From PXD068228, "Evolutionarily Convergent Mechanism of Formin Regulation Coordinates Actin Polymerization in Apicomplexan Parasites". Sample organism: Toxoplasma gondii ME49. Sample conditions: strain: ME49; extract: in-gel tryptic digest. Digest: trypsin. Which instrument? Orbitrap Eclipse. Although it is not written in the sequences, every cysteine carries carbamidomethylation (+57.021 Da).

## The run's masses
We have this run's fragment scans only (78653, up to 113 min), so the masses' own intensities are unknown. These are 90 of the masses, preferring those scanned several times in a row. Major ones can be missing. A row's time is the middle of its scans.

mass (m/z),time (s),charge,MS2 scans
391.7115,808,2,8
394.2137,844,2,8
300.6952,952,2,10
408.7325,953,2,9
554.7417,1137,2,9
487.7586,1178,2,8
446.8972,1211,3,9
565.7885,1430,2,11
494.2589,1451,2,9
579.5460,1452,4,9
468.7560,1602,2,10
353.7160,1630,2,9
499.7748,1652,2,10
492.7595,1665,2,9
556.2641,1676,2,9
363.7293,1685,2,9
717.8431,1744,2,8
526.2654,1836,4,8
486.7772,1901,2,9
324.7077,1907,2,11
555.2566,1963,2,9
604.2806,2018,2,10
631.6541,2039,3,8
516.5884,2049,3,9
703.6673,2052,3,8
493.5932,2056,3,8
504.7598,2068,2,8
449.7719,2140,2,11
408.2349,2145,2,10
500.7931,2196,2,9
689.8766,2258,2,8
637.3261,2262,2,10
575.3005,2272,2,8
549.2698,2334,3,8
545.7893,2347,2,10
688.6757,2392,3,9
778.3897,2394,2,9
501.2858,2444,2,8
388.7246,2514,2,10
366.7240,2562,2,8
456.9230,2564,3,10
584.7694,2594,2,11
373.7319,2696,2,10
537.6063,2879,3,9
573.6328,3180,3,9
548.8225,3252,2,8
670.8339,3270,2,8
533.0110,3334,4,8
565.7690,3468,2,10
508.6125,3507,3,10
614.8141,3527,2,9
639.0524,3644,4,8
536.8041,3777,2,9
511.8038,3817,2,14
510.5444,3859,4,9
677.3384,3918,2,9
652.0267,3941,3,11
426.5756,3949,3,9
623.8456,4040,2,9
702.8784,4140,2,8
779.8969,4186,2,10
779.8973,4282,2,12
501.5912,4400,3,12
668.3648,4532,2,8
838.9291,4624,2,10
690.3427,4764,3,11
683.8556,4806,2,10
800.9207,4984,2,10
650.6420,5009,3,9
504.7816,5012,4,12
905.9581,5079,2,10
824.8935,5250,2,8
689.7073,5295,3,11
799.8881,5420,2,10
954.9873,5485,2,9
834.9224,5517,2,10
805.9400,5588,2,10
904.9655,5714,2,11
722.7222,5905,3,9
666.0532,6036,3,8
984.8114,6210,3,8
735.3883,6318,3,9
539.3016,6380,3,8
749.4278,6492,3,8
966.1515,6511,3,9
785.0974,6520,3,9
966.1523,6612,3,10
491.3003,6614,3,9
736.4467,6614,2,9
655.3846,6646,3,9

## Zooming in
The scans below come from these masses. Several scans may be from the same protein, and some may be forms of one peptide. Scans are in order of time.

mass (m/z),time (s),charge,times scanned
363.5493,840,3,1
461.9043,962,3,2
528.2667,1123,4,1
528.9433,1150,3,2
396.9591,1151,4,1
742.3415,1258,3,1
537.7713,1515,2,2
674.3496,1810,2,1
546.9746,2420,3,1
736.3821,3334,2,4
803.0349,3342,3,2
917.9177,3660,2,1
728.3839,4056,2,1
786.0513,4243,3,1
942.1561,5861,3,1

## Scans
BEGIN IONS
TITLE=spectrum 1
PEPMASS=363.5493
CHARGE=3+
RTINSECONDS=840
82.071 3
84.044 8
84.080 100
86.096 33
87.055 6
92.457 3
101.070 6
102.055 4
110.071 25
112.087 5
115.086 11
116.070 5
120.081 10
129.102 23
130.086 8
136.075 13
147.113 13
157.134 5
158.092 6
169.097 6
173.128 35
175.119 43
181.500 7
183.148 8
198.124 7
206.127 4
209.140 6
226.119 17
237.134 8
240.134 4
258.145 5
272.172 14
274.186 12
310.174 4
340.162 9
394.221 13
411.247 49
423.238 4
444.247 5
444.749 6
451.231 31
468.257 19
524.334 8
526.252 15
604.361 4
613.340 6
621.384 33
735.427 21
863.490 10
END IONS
Fragment ions: 84.044 -> immonium Q-NH3; 84.080 -> immonium K-NH3; 86.096 -> immonium L/I; 87.055 -> immonium N; 101.070 -> immonium Q; 110.071 -> immonium H; 112.087 -> immonium R-NH3; 158.092 -> y(1)-NH3+; 169.097 -> b(3)-NH3++; 175.119 -> y(1)+; 206.127 -> y(3)++; 209.140 -> internal-HV-CO; 226.119 -> b(4)-NH3++; 237.134 -> internal-HV; 274.186 -> y(2)+; 340.162 -> internal-PQN; 394.221 -> y(3)-NH3+; 411.247 -> y(3)+; 451.231 -> b(4)-NH3+; 468.257 -> b(4)+; 524.334 -> y(4)+; 604.361 -> y(5)-NH3+; 621.384 -> y(5)+; 735.427 -> y(6)+; 863.490 -> y(7)+
Sequence: KPQNPIHVR
Probability: 0.99
From: RNA recognition motif-containing protein (TGME49_265250, S8EZA8)

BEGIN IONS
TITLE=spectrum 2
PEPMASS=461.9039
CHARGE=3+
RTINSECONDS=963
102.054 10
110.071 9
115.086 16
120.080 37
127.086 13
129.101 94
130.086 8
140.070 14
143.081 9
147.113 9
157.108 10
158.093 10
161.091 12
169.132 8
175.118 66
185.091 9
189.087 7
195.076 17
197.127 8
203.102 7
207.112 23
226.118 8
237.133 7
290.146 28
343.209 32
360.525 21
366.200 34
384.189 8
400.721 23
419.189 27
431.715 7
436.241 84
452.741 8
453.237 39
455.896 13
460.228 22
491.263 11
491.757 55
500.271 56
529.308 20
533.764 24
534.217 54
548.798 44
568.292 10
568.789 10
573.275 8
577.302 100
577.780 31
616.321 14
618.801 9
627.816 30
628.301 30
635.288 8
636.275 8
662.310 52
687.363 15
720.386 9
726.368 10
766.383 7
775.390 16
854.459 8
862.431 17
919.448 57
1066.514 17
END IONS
Fragment ions: 102.054 -> a(1)+; 157.108 -> y(1)-H2O+; 158.093 -> y(1)-NH3+; 175.118 -> y(1)+; 203.102 -> a(2)+; 343.209 -> y(6)++; 366.200 -> y(10)+++; 384.189 -> internal-TGPQ; 400.721 -> y(7)++; 419.189 -> b(8)-H2O++; 436.241 -> y(8)++; 455.896 -> parent-H2O+++; 491.263 -> y(9)-H2O++; 491.757 -> y(9)-NH3++; 500.271 -> y(9)++; 529.308 -> y(5)+; 548.798 -> y(10)++; 568.292 -> y(11)-H2O++; 568.789 -> y(11)-NH3++; 577.302 -> y(11)++; 854.459 -> y(8)-NH3+
Sequence: ETGPQADRPSGIR
Probability: 0.99
From: RNA recognition motif-containing protein (TGME49_265250, S8EZA8)

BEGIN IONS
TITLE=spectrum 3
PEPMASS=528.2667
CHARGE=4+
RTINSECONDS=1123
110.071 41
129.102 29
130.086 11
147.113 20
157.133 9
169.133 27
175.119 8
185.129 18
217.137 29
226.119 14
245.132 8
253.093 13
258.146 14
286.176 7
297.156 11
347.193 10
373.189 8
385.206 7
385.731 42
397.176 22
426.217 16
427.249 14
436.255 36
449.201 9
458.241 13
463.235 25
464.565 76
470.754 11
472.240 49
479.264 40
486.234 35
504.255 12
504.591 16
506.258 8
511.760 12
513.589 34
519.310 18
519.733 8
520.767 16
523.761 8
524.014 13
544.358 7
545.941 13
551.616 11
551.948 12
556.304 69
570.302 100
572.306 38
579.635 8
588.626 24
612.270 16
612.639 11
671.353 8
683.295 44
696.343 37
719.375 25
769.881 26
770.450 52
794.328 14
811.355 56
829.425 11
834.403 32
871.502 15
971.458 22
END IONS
Fragment ions: 110.071 -> immonium H; 129.102 -> y(1)-H2O+; 130.086 -> y(1)-NH3+; 147.113 -> y(1)+; 226.119 -> internal-PQ; 253.093 -> internal-HD; 258.146 -> y(2)-H2O+; 297.156 -> internal-PQA; 347.193 -> y(3)+; 373.189 -> internal-FPQ; 385.206 -> b(7)++; 426.217 -> b(12)+++; 463.235 -> b(9)-H2O++; 464.565 -> b(13)+++; 472.240 -> b(9)++; 486.234 -> y(8)++; 511.760 -> b(10)-H2O++; 513.589 -> b(14)+++; 520.767 -> b(10)++; 523.761 -> parent-H2O++++; 524.014 -> parent-NH3++++; 545.941 -> b(15)+++; 572.306 -> y(5)+; 588.626 -> b(16)+++; 696.343 -> b(13)++; 719.375 -> y(6)+; 769.881 -> b(14)++; 834.403 -> y(7)+; 971.458 -> y(8)+
Sequence: RRGEAQASSPVHDFPQAEK
Probability: 0.99
From: RNA recognition motif-containing protein (TGME49_265250, S8EZA8)

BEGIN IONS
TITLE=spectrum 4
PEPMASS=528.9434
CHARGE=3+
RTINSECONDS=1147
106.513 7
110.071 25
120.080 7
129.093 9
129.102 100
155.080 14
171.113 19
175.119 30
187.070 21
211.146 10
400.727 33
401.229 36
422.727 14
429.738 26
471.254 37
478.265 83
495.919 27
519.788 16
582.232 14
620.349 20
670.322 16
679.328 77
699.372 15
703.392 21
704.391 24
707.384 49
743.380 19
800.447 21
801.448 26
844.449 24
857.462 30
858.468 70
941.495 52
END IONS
Fragment ions: 110.071 -> immonium H; 120.080 -> immonium F; 175.119 -> y(1)+; 211.146 -> b(2)-NH3+; 422.727 -> y(7)++; 471.254 -> y(8)++; 495.919 -> y(13)+++; 620.349 -> y(5)+; 670.322 -> b(12)++; 679.328 -> y(12)++; 707.384 -> y(6)+; 743.380 -> y(13)++; 844.449 -> y(7)+; 941.495 -> y(8)+
Sequence: VKGEETPHSFQVAR
Probability: 0.99
From: RNA recognition motif-containing protein (TGME49_265250, S8EZA8)

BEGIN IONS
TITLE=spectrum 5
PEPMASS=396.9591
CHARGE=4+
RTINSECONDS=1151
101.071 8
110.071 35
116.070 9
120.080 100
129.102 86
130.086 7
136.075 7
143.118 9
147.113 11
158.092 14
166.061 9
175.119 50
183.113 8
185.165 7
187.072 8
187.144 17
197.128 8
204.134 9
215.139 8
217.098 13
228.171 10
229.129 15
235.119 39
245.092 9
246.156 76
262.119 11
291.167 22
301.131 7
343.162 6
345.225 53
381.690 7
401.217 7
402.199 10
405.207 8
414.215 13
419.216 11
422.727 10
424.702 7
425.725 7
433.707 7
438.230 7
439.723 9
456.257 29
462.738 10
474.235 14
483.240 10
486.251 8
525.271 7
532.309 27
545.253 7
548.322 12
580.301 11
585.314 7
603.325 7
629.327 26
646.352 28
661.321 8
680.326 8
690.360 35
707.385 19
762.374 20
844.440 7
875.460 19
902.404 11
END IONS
The same neutral mass as scan 4, at another charge and at about the same time. Shared peaks include that scan's y(1)+, y(6)+, y(7)+ and y(7)++.
Fragment ions: 101.071 -> immonium Q; 110.071 -> immonium H; 120.080 -> immonium F; 158.092 -> y(1)-NH3+; 175.119 -> y(1)+; 187.072 -> internal-GE; 228.171 -> b(2)+; 229.129 -> y(2)-NH3+; 235.119 -> internal-PH; 246.156 -> y(2)+; 345.225 -> y(3)+; 414.215 -> y(7)-NH3++; 422.727 -> y(7)++; 439.723 -> b(8)++; 456.257 -> y(4)-NH3+; 462.738 -> y(8)-NH3++; 474.235 -> b(9)-H2O++; 483.240 -> b(9)++; 525.271 -> b(5)-H2O+; 603.325 -> y(5)-NH3+; 690.360 -> y(6)-NH3+; 707.385 -> y(6)+; 844.440 -> y(7)+
Sequence: VKGEETPHSFQVAR
Probability: 0.98
From: RNA recognition motif-containing protein (TGME49_265250, S8EZA8)

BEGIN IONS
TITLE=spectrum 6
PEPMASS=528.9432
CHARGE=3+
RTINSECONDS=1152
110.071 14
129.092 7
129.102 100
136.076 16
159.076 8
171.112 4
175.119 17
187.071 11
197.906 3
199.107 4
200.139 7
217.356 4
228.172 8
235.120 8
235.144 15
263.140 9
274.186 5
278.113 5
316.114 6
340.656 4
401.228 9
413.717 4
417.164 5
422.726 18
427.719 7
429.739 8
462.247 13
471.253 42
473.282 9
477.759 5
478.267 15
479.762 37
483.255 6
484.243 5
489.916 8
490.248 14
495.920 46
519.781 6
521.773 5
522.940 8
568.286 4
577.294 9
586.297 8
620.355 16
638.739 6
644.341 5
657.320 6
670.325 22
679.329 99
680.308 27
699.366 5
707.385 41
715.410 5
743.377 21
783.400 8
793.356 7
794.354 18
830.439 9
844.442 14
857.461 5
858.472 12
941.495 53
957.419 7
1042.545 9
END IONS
The same neutral mass as scan 5, at another charge and at about the same time. The peaks in common include scan 5's b(2)+, y(1)+, y(6)+, y(7)+ and y(7)++.
Fragment ions: 110.071 -> immonium H; 159.076 -> internal-GE-CO; 171.112 -> internal-VA; 175.119 -> y(1)+; 187.071 -> internal-GE; 199.107 -> b(4)-NH3++; 228.172 -> b(2)+; 235.120 -> internal-PH; 263.140 -> b(5)-H2O++; 316.114 -> internal-GEE; 413.717 -> y(7)-H2O++; 417.164 -> internal-GEET; 422.726 -> y(7)++; 462.247 -> y(8)-H2O++; 471.253 -> y(8)++; 473.282 -> y(4)+; 495.920 -> y(13)+++; 521.773 -> y(9)++; 522.940 -> parent-H2O+++; 577.294 -> y(10)-H2O++; 586.297 -> y(10)++; 620.355 -> y(5)+; 679.329 -> y(12)++; 707.385 -> y(6)+; 743.377 -> y(13)++; 844.442 -> y(7)+; 941.495 -> y(8)+; 1042.545 -> y(9)+
Sequence: VKGEETPHSFQVAR
Probability: 0.99
From: RNA recognition motif-containing protein (TGME49_265250, S8EZA8)

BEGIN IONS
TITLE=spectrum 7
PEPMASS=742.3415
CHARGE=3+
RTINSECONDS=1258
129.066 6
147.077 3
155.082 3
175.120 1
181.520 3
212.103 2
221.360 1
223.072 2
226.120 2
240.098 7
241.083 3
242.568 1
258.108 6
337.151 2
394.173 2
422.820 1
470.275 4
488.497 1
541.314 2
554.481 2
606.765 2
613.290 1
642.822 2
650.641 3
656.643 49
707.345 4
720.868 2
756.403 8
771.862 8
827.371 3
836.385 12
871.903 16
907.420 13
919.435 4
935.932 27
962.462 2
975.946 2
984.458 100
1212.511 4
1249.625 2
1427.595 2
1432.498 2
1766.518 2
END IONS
Fragment ions: 129.066 -> internal-GA; 155.082 -> internal-PG; 175.120 -> y(1)+; 226.120 -> internal-QP; 240.098 -> b(2)-H2O+; 241.083 -> b(2)-NH3+; 258.108 -> b(2)+; 337.151 -> b(3)-H2O+; 394.173 -> b(4)-H2O+; 470.275 -> y(4)+; 541.314 -> y(5)+; 642.822 -> y(11)++; 656.643 -> y(18)+++; 707.345 -> y(12)++; 756.403 -> y(7)+; 771.862 -> y(13)++; 827.371 -> y(14)-H2O++; 836.385 -> y(14)++; 871.903 -> y(15)++; 907.420 -> y(16)++; 935.932 -> y(17)++; 975.946 -> y(18)-NH3++; 984.458 -> y(18)++
Sequence: EQPGAAEEEREQDSQAPTPR
Probability: 0.99
From: RNA recognition motif-containing protein (TGME49_265250, S8EZA8)

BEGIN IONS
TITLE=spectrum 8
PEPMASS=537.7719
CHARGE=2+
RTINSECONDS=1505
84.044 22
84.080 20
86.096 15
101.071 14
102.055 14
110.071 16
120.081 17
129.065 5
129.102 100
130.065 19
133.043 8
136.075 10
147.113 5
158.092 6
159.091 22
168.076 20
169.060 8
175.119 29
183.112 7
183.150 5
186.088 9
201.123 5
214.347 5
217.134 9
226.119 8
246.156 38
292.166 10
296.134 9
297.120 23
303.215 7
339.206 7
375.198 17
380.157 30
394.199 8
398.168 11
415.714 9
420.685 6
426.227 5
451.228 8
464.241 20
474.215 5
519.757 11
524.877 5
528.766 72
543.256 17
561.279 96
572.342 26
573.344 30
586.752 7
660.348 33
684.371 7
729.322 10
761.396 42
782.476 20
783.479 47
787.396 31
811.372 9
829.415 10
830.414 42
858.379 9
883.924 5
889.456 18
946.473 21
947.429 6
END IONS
Fragment ions: 84.044 -> immonium E-H2O; 101.071 -> a(1)+; 102.055 -> immonium E; 158.092 -> a(2)+; 159.091 -> immonium W; 168.076 -> b(2)-H2O+; 169.060 -> b(2)-NH3+; 175.119 -> y(1)+; 183.112 -> internal-TV-H2O; 186.088 -> b(2)+; 201.123 -> internal-TV; 246.156 -> y(2)+; 296.134 -> b(3)-H2O+; 297.120 -> b(3)-NH3+; 375.198 -> y(3)+; 398.168 -> b(4)-NH3+; 528.766 -> parent-H2O++; 561.279 -> y(4)+; 660.348 -> y(5)+; 761.396 -> y(6)+; 811.372 -> b(7)-H2O+; 889.456 -> y(7)+; 946.473 -> y(8)+
Sequence: QGQTVWEAR
Probability: 0.99
From: RNA recognition motif-containing protein (TGME49_265250, S8EZA8)
Likely co-fragmented peptide: QREEWEVENCPEEEKR (4+), giving 303.215 -> y(2)+; 543.256 -> b(4)+; 787.396 -> y(6)+; 858.379 -> b(6)+; 947.429 -> y(7)+

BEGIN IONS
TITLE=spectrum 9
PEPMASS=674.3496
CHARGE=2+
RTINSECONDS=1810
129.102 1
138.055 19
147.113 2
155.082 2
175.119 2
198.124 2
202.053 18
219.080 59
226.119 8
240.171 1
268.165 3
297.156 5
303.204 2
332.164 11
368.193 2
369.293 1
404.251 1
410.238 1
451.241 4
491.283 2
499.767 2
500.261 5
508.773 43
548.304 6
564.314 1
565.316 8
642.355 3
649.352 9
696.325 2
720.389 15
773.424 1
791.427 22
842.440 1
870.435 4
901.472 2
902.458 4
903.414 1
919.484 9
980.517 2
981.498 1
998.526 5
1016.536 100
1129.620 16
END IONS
Fragment ions: 129.102 -> y(1)-H2O+; 147.113 -> y(1)+; 155.082 -> b(2)-CH4SO+; 198.124 -> internal-PQ-CO; 219.080 -> b(2)+; 226.119 -> internal-PQ; 268.165 -> b(3)-CH4SO+; 297.156 -> internal-PQA; 303.204 -> y(3)+; 332.164 -> b(3)+; 368.193 -> internal-PQAA; 404.251 -> y(4)+; 410.238 -> internal-LPQA; 451.241 -> y(10)-H2O++; 491.283 -> y(5)+; 499.767 -> y(11)-H2O++; 500.261 -> y(11)-NH3++; 508.773 -> y(11)++; 548.304 -> y(6)+; 564.314 -> b(6)-CH4SO+; 565.316 -> y(12)++; 642.355 -> parent-CH4SO++; 649.352 -> y(7)+; 720.389 -> y(8)+; 791.427 -> y(9)+; 901.472 -> y(10)-H2O+; 902.458 -> y(10)-NH3+; 919.484 -> y(10)+; 981.498 -> b(11)-CH4SO+; 998.526 -> y(11)-H2O+; 1016.536 -> y(11)+; 1129.620 -> y(12)+
Sequence: AM(ox)LPQAATGSTGVK
Probability: 0.99
From: RNA recognition motif-containing protein (TGME49_265250, S8EZA8)

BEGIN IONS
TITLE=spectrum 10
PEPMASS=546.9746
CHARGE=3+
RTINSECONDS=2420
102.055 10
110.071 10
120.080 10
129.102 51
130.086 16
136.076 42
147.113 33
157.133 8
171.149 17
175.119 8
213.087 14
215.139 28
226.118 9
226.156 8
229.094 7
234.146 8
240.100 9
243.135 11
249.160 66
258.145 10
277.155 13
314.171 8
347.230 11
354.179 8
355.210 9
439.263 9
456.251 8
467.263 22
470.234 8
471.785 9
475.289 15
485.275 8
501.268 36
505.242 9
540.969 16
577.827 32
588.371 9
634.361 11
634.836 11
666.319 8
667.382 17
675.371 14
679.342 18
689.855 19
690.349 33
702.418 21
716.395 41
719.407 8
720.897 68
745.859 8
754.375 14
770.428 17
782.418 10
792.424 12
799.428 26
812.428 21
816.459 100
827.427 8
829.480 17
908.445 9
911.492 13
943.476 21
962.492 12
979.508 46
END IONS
Fragment ions: 102.055 -> a(1)+; 129.102 -> y(1)-H2O+; 130.086 -> y(1)-NH3+; 147.113 -> y(1)+; 258.145 -> y(2)-NH3+; 354.179 -> b(3)-H2O+; 467.263 -> b(4)-H2O+; 471.785 -> y(8)++; 485.275 -> b(4)+; 501.268 -> y(4)+; 540.969 -> parent-H2O+++; 577.827 -> y(10)++; 634.361 -> y(11)++; 679.342 -> b(6)-H2O+; 716.395 -> y(6)+; 792.424 -> b(7)-H2O+; 829.480 -> y(7)+
Sequence: ENKIPDILSKPEQK
Probability: 0.99
From: RNA recognition motif-containing protein (TGME49_265250, S8EZA8)
Likely co-fragmented peptide: LYNNIQLSK (2+), giving 234.146 -> y(2)+; 277.155 -> b(2)+; 347.230 -> y(3)+; 475.289 -> y(4)+; 505.242 -> b(4)+; 588.371 -> y(5)+; 702.418 -> y(6)+; 816.459 -> y(7)+

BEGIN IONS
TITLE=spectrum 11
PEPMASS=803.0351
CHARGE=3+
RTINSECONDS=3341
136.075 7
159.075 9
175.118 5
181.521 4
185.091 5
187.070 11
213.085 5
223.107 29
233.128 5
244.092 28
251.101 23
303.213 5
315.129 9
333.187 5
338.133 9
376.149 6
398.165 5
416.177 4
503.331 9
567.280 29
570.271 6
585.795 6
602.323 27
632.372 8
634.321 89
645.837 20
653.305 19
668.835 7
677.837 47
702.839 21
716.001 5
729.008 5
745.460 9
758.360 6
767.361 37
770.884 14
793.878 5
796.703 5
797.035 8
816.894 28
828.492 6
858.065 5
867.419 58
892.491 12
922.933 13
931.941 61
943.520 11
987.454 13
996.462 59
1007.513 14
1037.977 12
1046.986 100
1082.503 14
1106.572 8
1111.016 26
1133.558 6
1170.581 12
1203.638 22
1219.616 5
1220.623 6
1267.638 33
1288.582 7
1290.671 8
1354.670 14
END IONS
Fragment ions: 159.075 -> a(2)+; 175.118 -> y(1)+; 187.070 -> b(2)+; 223.107 -> y(4)-NH3++; 244.092 -> b(3)+; 315.129 -> b(4)+; 333.187 -> y(3)+; 398.165 -> b(5)-H2O+; 416.177 -> b(5)+; 567.280 -> y(10)++; 653.305 -> y(12)++; 702.839 -> y(13)++; 758.360 -> y(14)-H2O++; 767.361 -> y(14)++; 797.035 -> parent-H2O+++; 816.894 -> y(15)++; 867.419 -> y(16)++; 922.933 -> y(17)-H2O++; 931.941 -> y(17)++; 987.454 -> y(18)-H2O++; 996.462 -> y(18)++; 1037.977 -> y(19)-H2O++; 1046.986 -> y(19)++; 1082.503 -> y(20)++; 1111.016 -> y(21)++; 1133.558 -> y(10)+; 1288.582 -> y(12)-NH3+
Sequence: DAGATEETVEVGDSLEGREETGR
Probability: 0.99
From: RNA recognition motif-containing protein (TGME49_265250, S8EZA8)

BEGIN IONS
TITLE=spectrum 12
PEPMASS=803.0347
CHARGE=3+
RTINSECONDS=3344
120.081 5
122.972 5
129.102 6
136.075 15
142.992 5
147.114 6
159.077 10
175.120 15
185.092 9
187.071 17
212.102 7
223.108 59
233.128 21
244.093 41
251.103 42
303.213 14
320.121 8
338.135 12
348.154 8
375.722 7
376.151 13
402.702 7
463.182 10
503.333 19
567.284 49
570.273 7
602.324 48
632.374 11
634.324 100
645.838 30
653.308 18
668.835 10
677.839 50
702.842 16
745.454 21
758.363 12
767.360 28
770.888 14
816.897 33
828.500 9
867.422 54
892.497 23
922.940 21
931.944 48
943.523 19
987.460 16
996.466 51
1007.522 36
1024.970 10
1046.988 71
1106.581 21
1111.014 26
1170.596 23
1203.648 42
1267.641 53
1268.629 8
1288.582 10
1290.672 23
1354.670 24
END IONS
Same precursor as scan 11 and at about the same time. Recurring here: scan 11's y(13)++, y(14)++, y(15)++, y(16)++, y(17)++, y(18)++, y(19)++ and y(21)++.
Fragment ions: 159.077 -> a(2)+; 175.120 -> y(1)+; 187.071 -> b(2)+; 223.108 -> y(4)-NH3++; 244.093 -> b(3)+; 402.702 -> y(7)++; 567.284 -> y(10)++; 653.308 -> y(12)++; 702.842 -> y(13)++; 758.363 -> y(14)-H2O++; 767.360 -> y(14)++; 816.897 -> y(15)++; 867.422 -> y(16)++; 922.940 -> y(17)-H2O++; 931.944 -> y(17)++; 987.460 -> y(18)-H2O++; 996.466 -> y(18)++; 1046.988 -> y(19)++; 1111.014 -> y(21)++; 1288.582 -> y(12)-NH3+
Sequence: DAGATEETVEVGDSLEGREETGR
Probability: 0.99
From: RNA recognition motif-containing protein (TGME49_265250, S8EZA8)

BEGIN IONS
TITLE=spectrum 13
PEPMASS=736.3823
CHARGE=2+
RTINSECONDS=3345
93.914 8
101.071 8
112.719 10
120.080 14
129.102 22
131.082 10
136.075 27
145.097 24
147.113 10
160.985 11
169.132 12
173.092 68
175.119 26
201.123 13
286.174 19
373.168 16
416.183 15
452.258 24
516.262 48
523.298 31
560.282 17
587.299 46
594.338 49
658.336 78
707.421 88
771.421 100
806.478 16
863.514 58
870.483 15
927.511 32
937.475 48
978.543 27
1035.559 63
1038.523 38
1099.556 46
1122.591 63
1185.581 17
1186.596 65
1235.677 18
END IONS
Fragment ions: 145.097 -> a(2)+; 173.092 -> b(2)+; 175.119 -> y(1)+; 201.123 -> internal-LS; 286.174 -> b(3)+; 516.262 -> y(4)+; 523.298 -> y(5)-CH4SO+; 587.299 -> y(5)+; 594.338 -> y(6)-CH4SO+; 658.336 -> y(6)+; 707.421 -> y(7)-CH4SO+; 771.421 -> y(7)+; 863.514 -> y(9)-CH4SO+; 870.483 -> y(8)+; 927.511 -> y(9)+; 978.543 -> y(10)-CH4SO+; 1035.559 -> b(12)-H2O+; 1099.556 -> y(11)+; 1122.591 -> y(12)-CH4SO+; 1186.596 -> y(12)+; 1235.677 -> y(13)-CH4SO+
Sequence: TALSGDGVLAAPM(ox)PR
Probability: 0.99
From: RNA recognition motif-containing protein (TGME49_265250, S8EZA8)

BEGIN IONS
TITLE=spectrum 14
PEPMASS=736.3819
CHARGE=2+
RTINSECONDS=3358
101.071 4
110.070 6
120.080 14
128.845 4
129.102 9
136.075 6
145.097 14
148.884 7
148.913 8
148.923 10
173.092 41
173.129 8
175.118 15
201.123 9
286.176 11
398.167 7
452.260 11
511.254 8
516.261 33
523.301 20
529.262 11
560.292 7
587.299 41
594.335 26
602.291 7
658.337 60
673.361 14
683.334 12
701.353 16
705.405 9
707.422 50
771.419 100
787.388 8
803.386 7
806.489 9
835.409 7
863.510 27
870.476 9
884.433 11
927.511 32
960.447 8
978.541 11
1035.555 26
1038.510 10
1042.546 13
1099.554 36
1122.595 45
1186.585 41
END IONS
The same precursor as scan 13 and at about the same time. Shared peaks include scan 13's y(4)+, y(5)+, y(6)+, y(7)+, y(8)+, y(9)+, y(11)+ and y(12)+.
Fragment ions: 145.097 -> a(2)+; 173.092 -> b(2)+; 173.129 -> internal-LS-CO; 175.118 -> y(1)+; 201.123 -> internal-LS; 286.176 -> b(3)+; 452.260 -> y(4)-CH4SO+; 516.261 -> y(4)+; 523.301 -> y(5)-CH4SO+; 587.299 -> y(5)+; 594.335 -> y(6)-CH4SO+; 658.337 -> y(6)+; 683.334 -> b(8)-H2O+; 701.353 -> b(8)+; 707.422 -> y(7)-CH4SO+; 771.419 -> y(7)+; 806.489 -> y(8)-CH4SO+; 863.510 -> y(9)-CH4SO+; 870.476 -> y(8)+; 927.511 -> y(9)+; 978.541 -> y(10)-CH4SO+; 1035.555 -> b(12)-H2O+; 1042.546 -> y(10)+; 1099.554 -> y(11)+; 1122.595 -> y(12)-CH4SO+; 1186.585 -> y(12)+
Sequence: TALSGDGVLAAPM(ox)PR
Probability: 0.99
From: RNA recognition motif-containing protein (TGME49_265250, S8EZA8)

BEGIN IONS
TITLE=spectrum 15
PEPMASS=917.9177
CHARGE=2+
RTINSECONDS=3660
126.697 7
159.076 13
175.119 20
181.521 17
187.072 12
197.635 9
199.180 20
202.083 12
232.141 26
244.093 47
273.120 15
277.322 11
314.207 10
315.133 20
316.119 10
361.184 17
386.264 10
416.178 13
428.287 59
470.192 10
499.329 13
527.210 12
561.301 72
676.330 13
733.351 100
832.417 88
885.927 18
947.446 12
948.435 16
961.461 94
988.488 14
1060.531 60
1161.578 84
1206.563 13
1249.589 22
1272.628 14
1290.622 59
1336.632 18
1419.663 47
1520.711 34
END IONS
Compared with scan 12, the neutral mass is about 572.26 Da lighter. Recurring here: that scan's b(2)+, b(3)+ and y(1)+.
Fragment ions: 159.076 -> a(2)+; 175.119 -> y(1)+; 187.072 -> b(2)+; 232.141 -> y(2)+; 244.093 -> b(3)+; 315.133 -> b(4)+; 361.184 -> y(3)+; 416.178 -> b(5)+; 527.210 -> b(6)-H2O+; 561.301 -> y(5)+; 676.330 -> y(6)+; 733.351 -> y(7)+; 832.417 -> y(8)+; 961.461 -> y(9)+; 1060.531 -> y(10)+; 1161.578 -> y(11)+; 1290.622 -> y(12)+; 1419.663 -> y(13)+; 1520.711 -> y(14)+
Sequence: DAGATEETVEVGDSLEGR
Probability: 0.99
From: RNA recognition motif-containing protein (TGME49_265250, S8EZA8)

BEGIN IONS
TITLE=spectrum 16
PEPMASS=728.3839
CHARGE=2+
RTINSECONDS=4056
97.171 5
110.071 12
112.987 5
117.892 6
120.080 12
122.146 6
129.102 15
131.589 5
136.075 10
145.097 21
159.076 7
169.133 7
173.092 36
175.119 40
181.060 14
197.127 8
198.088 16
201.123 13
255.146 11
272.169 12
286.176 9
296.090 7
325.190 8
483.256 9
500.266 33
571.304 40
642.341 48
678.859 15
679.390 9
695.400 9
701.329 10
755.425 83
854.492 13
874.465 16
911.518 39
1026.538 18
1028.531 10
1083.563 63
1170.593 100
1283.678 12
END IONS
Against scan 14, this peptide measures about 16.00 Da lighter. Recurring here: that scan's b(2)+, b(3)+ and y(1)+. Moved by the same mass: that scan's y(4)+ to 500.266, y(5)+ to 571.304, y(6)+ to 642.341, y(7)+ to 755.425, y(8)+ to 854.492.
Fragment ions: 145.097 -> a(2)+; 173.092 -> b(2)+; 175.119 -> y(1)+; 201.123 -> internal-LS; 255.146 -> y(2)-NH3+; 272.169 -> y(2)+; 286.176 -> b(3)+; 500.266 -> y(4)+; 571.304 -> y(5)+; 642.341 -> y(6)+; 755.425 -> y(7)+; 854.492 -> y(8)+; 911.518 -> y(9)+; 1026.538 -> y(10)+; 1083.563 -> y(11)+; 1170.593 -> y(12)+; 1283.678 -> y(13)+
Sequence: TALSGDGVLAAPMPR
Probability: 0.99
From: RNA recognition motif-containing protein (TGME49_265250, S8EZA8)

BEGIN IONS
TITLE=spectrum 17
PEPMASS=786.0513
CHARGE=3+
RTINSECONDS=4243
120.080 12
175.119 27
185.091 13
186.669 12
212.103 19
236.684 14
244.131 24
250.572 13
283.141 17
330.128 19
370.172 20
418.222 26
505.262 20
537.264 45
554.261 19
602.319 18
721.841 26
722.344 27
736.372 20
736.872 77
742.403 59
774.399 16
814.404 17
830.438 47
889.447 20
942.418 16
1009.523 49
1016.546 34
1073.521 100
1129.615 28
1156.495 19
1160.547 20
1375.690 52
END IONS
Fragment ions: 175.119 -> y(1)+; 212.103 -> internal-GPG; 244.131 -> b(3)+; 283.141 -> internal-PNA; 370.172 -> internal-SPNA; 418.222 -> y(3)+; 537.264 -> y(10)++; 554.261 -> internal-PSPNAS; 602.319 -> b(7)+; 721.841 -> y(14)++; 722.344 -> y(14)++ M+1; 742.403 -> y(7)+; 889.447 -> y(8)+; 1009.523 -> y(10)-CH4SO+; 1073.521 -> y(10)+; 1160.547 -> y(11)+
Sequence: SGVASSLQPSPNASPSM(ox)GPGIWGR
Probability: 0.90
From: RNA recognition motif-containing protein (TGME49_265250, S8EZA8)

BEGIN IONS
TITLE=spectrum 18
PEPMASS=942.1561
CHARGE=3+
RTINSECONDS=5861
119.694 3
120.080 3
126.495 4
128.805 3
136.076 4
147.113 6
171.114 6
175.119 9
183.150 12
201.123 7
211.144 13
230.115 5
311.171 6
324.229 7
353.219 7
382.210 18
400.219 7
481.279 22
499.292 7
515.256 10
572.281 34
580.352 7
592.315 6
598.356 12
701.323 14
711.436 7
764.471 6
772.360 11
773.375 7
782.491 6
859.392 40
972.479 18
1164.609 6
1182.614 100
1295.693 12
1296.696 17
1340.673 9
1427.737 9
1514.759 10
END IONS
Fragment ions: 171.114 -> b(2)+; 175.119 -> y(1)+; 183.150 -> internal-LP-CO; 201.123 -> internal-TV; 211.144 -> internal-LP; 230.115 -> internal-QT; 324.229 -> internal-LPL; 382.210 -> b(4)-H2O+; 400.219 -> b(4)+; 481.279 -> b(5)-H2O+; 499.292 -> b(5)+; 515.256 -> y(4)+; 572.281 -> y(5)+; 580.352 -> b(6)-H2O+; 598.356 -> b(6)+; 701.323 -> y(6)+; 711.436 -> b(7)+; 764.471 -> b(8)-H2O+; 772.360 -> y(7)+; 782.491 -> b(8)+; 859.392 -> y(8)+; 972.479 -> y(9)+; 1164.609 -> y(11)-H2O+; 1182.614 -> y(11)+; 1295.693 -> y(12)+; 1296.696 -> y(12)+ M+1
Sequence: AVQTVVLAGGGEQTSMLPLLSAEGPQDR
Probability: 0.99
From: RNA recognition motif-containing protein (TGME49_265250, S8EZA8)

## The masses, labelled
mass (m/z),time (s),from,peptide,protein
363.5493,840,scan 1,KPQNPIHVR,RNA recognition motif-containing protein (S8EZA8)
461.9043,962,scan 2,ETGPQADRPSGIR,RNA recognition motif-containing protein (S8EZA8)
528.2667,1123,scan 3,RRGEAQASSPVHDFPQAEK,RNA recognition motif-containing protein (S8EZA8)
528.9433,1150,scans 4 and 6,VKGEETPHSFQVAR,RNA recognition motif-containing protein (S8EZA8)
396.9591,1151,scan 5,VKGEETPHSFQVAR,RNA recognition motif-containing protein (S8EZA8)
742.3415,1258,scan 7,EQPGAAEEEREQDSQAPTPR,RNA recognition motif-containing protein (S8EZA8)
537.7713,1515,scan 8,QGQTVWEAR,RNA recognition motif-containing protein (S8EZA8)
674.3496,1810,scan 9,AM(ox)LPQAATGSTGVK,RNA recognition motif-containing protein (S8EZA8)
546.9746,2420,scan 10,ENKIPDILSKPEQK,RNA recognition motif-containing protein (S8EZA8)
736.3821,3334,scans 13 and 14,TALSGDGVLAAPM(ox)PR,RNA recognition motif-containing protein (S8EZA8)
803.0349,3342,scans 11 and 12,DAGATEETVEVGDSLEGREETGR,RNA recognition motif-containing protein (S8EZA8)
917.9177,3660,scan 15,DAGATEETVEVGDSLEGR,RNA recognition motif-containing protein (S8EZA8)
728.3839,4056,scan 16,TALSGDGVLAAPMPR,RNA recognition motif-containing protein (S8EZA8)
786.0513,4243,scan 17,SGVASSLQPSPNASPSM(ox)GPGIWGR,RNA recognition motif-containing protein (S8EZA8)
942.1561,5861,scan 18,AVQTVVLAGGGEQTSMLPLLSAEGPQDR,RNA recognition motif-containing protein (S8EZA8)

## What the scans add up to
- Scans 1, 2, 3, 4, 5, 6, 7, 8, 9, 10, 11, 12, 13, 14, 15, 16, 17 and 18: 13 peptides of RNA recognition motif-containing protein (TGME49_265250, S8EZA8). These scans cover residues 944-967, 1059-1073, 1102-1138, 1150-1162, 1191-1213, 1223-1245, 1317-1330, 1434-1452, 1508-1527 and 1532-1545 of its 1564 residues.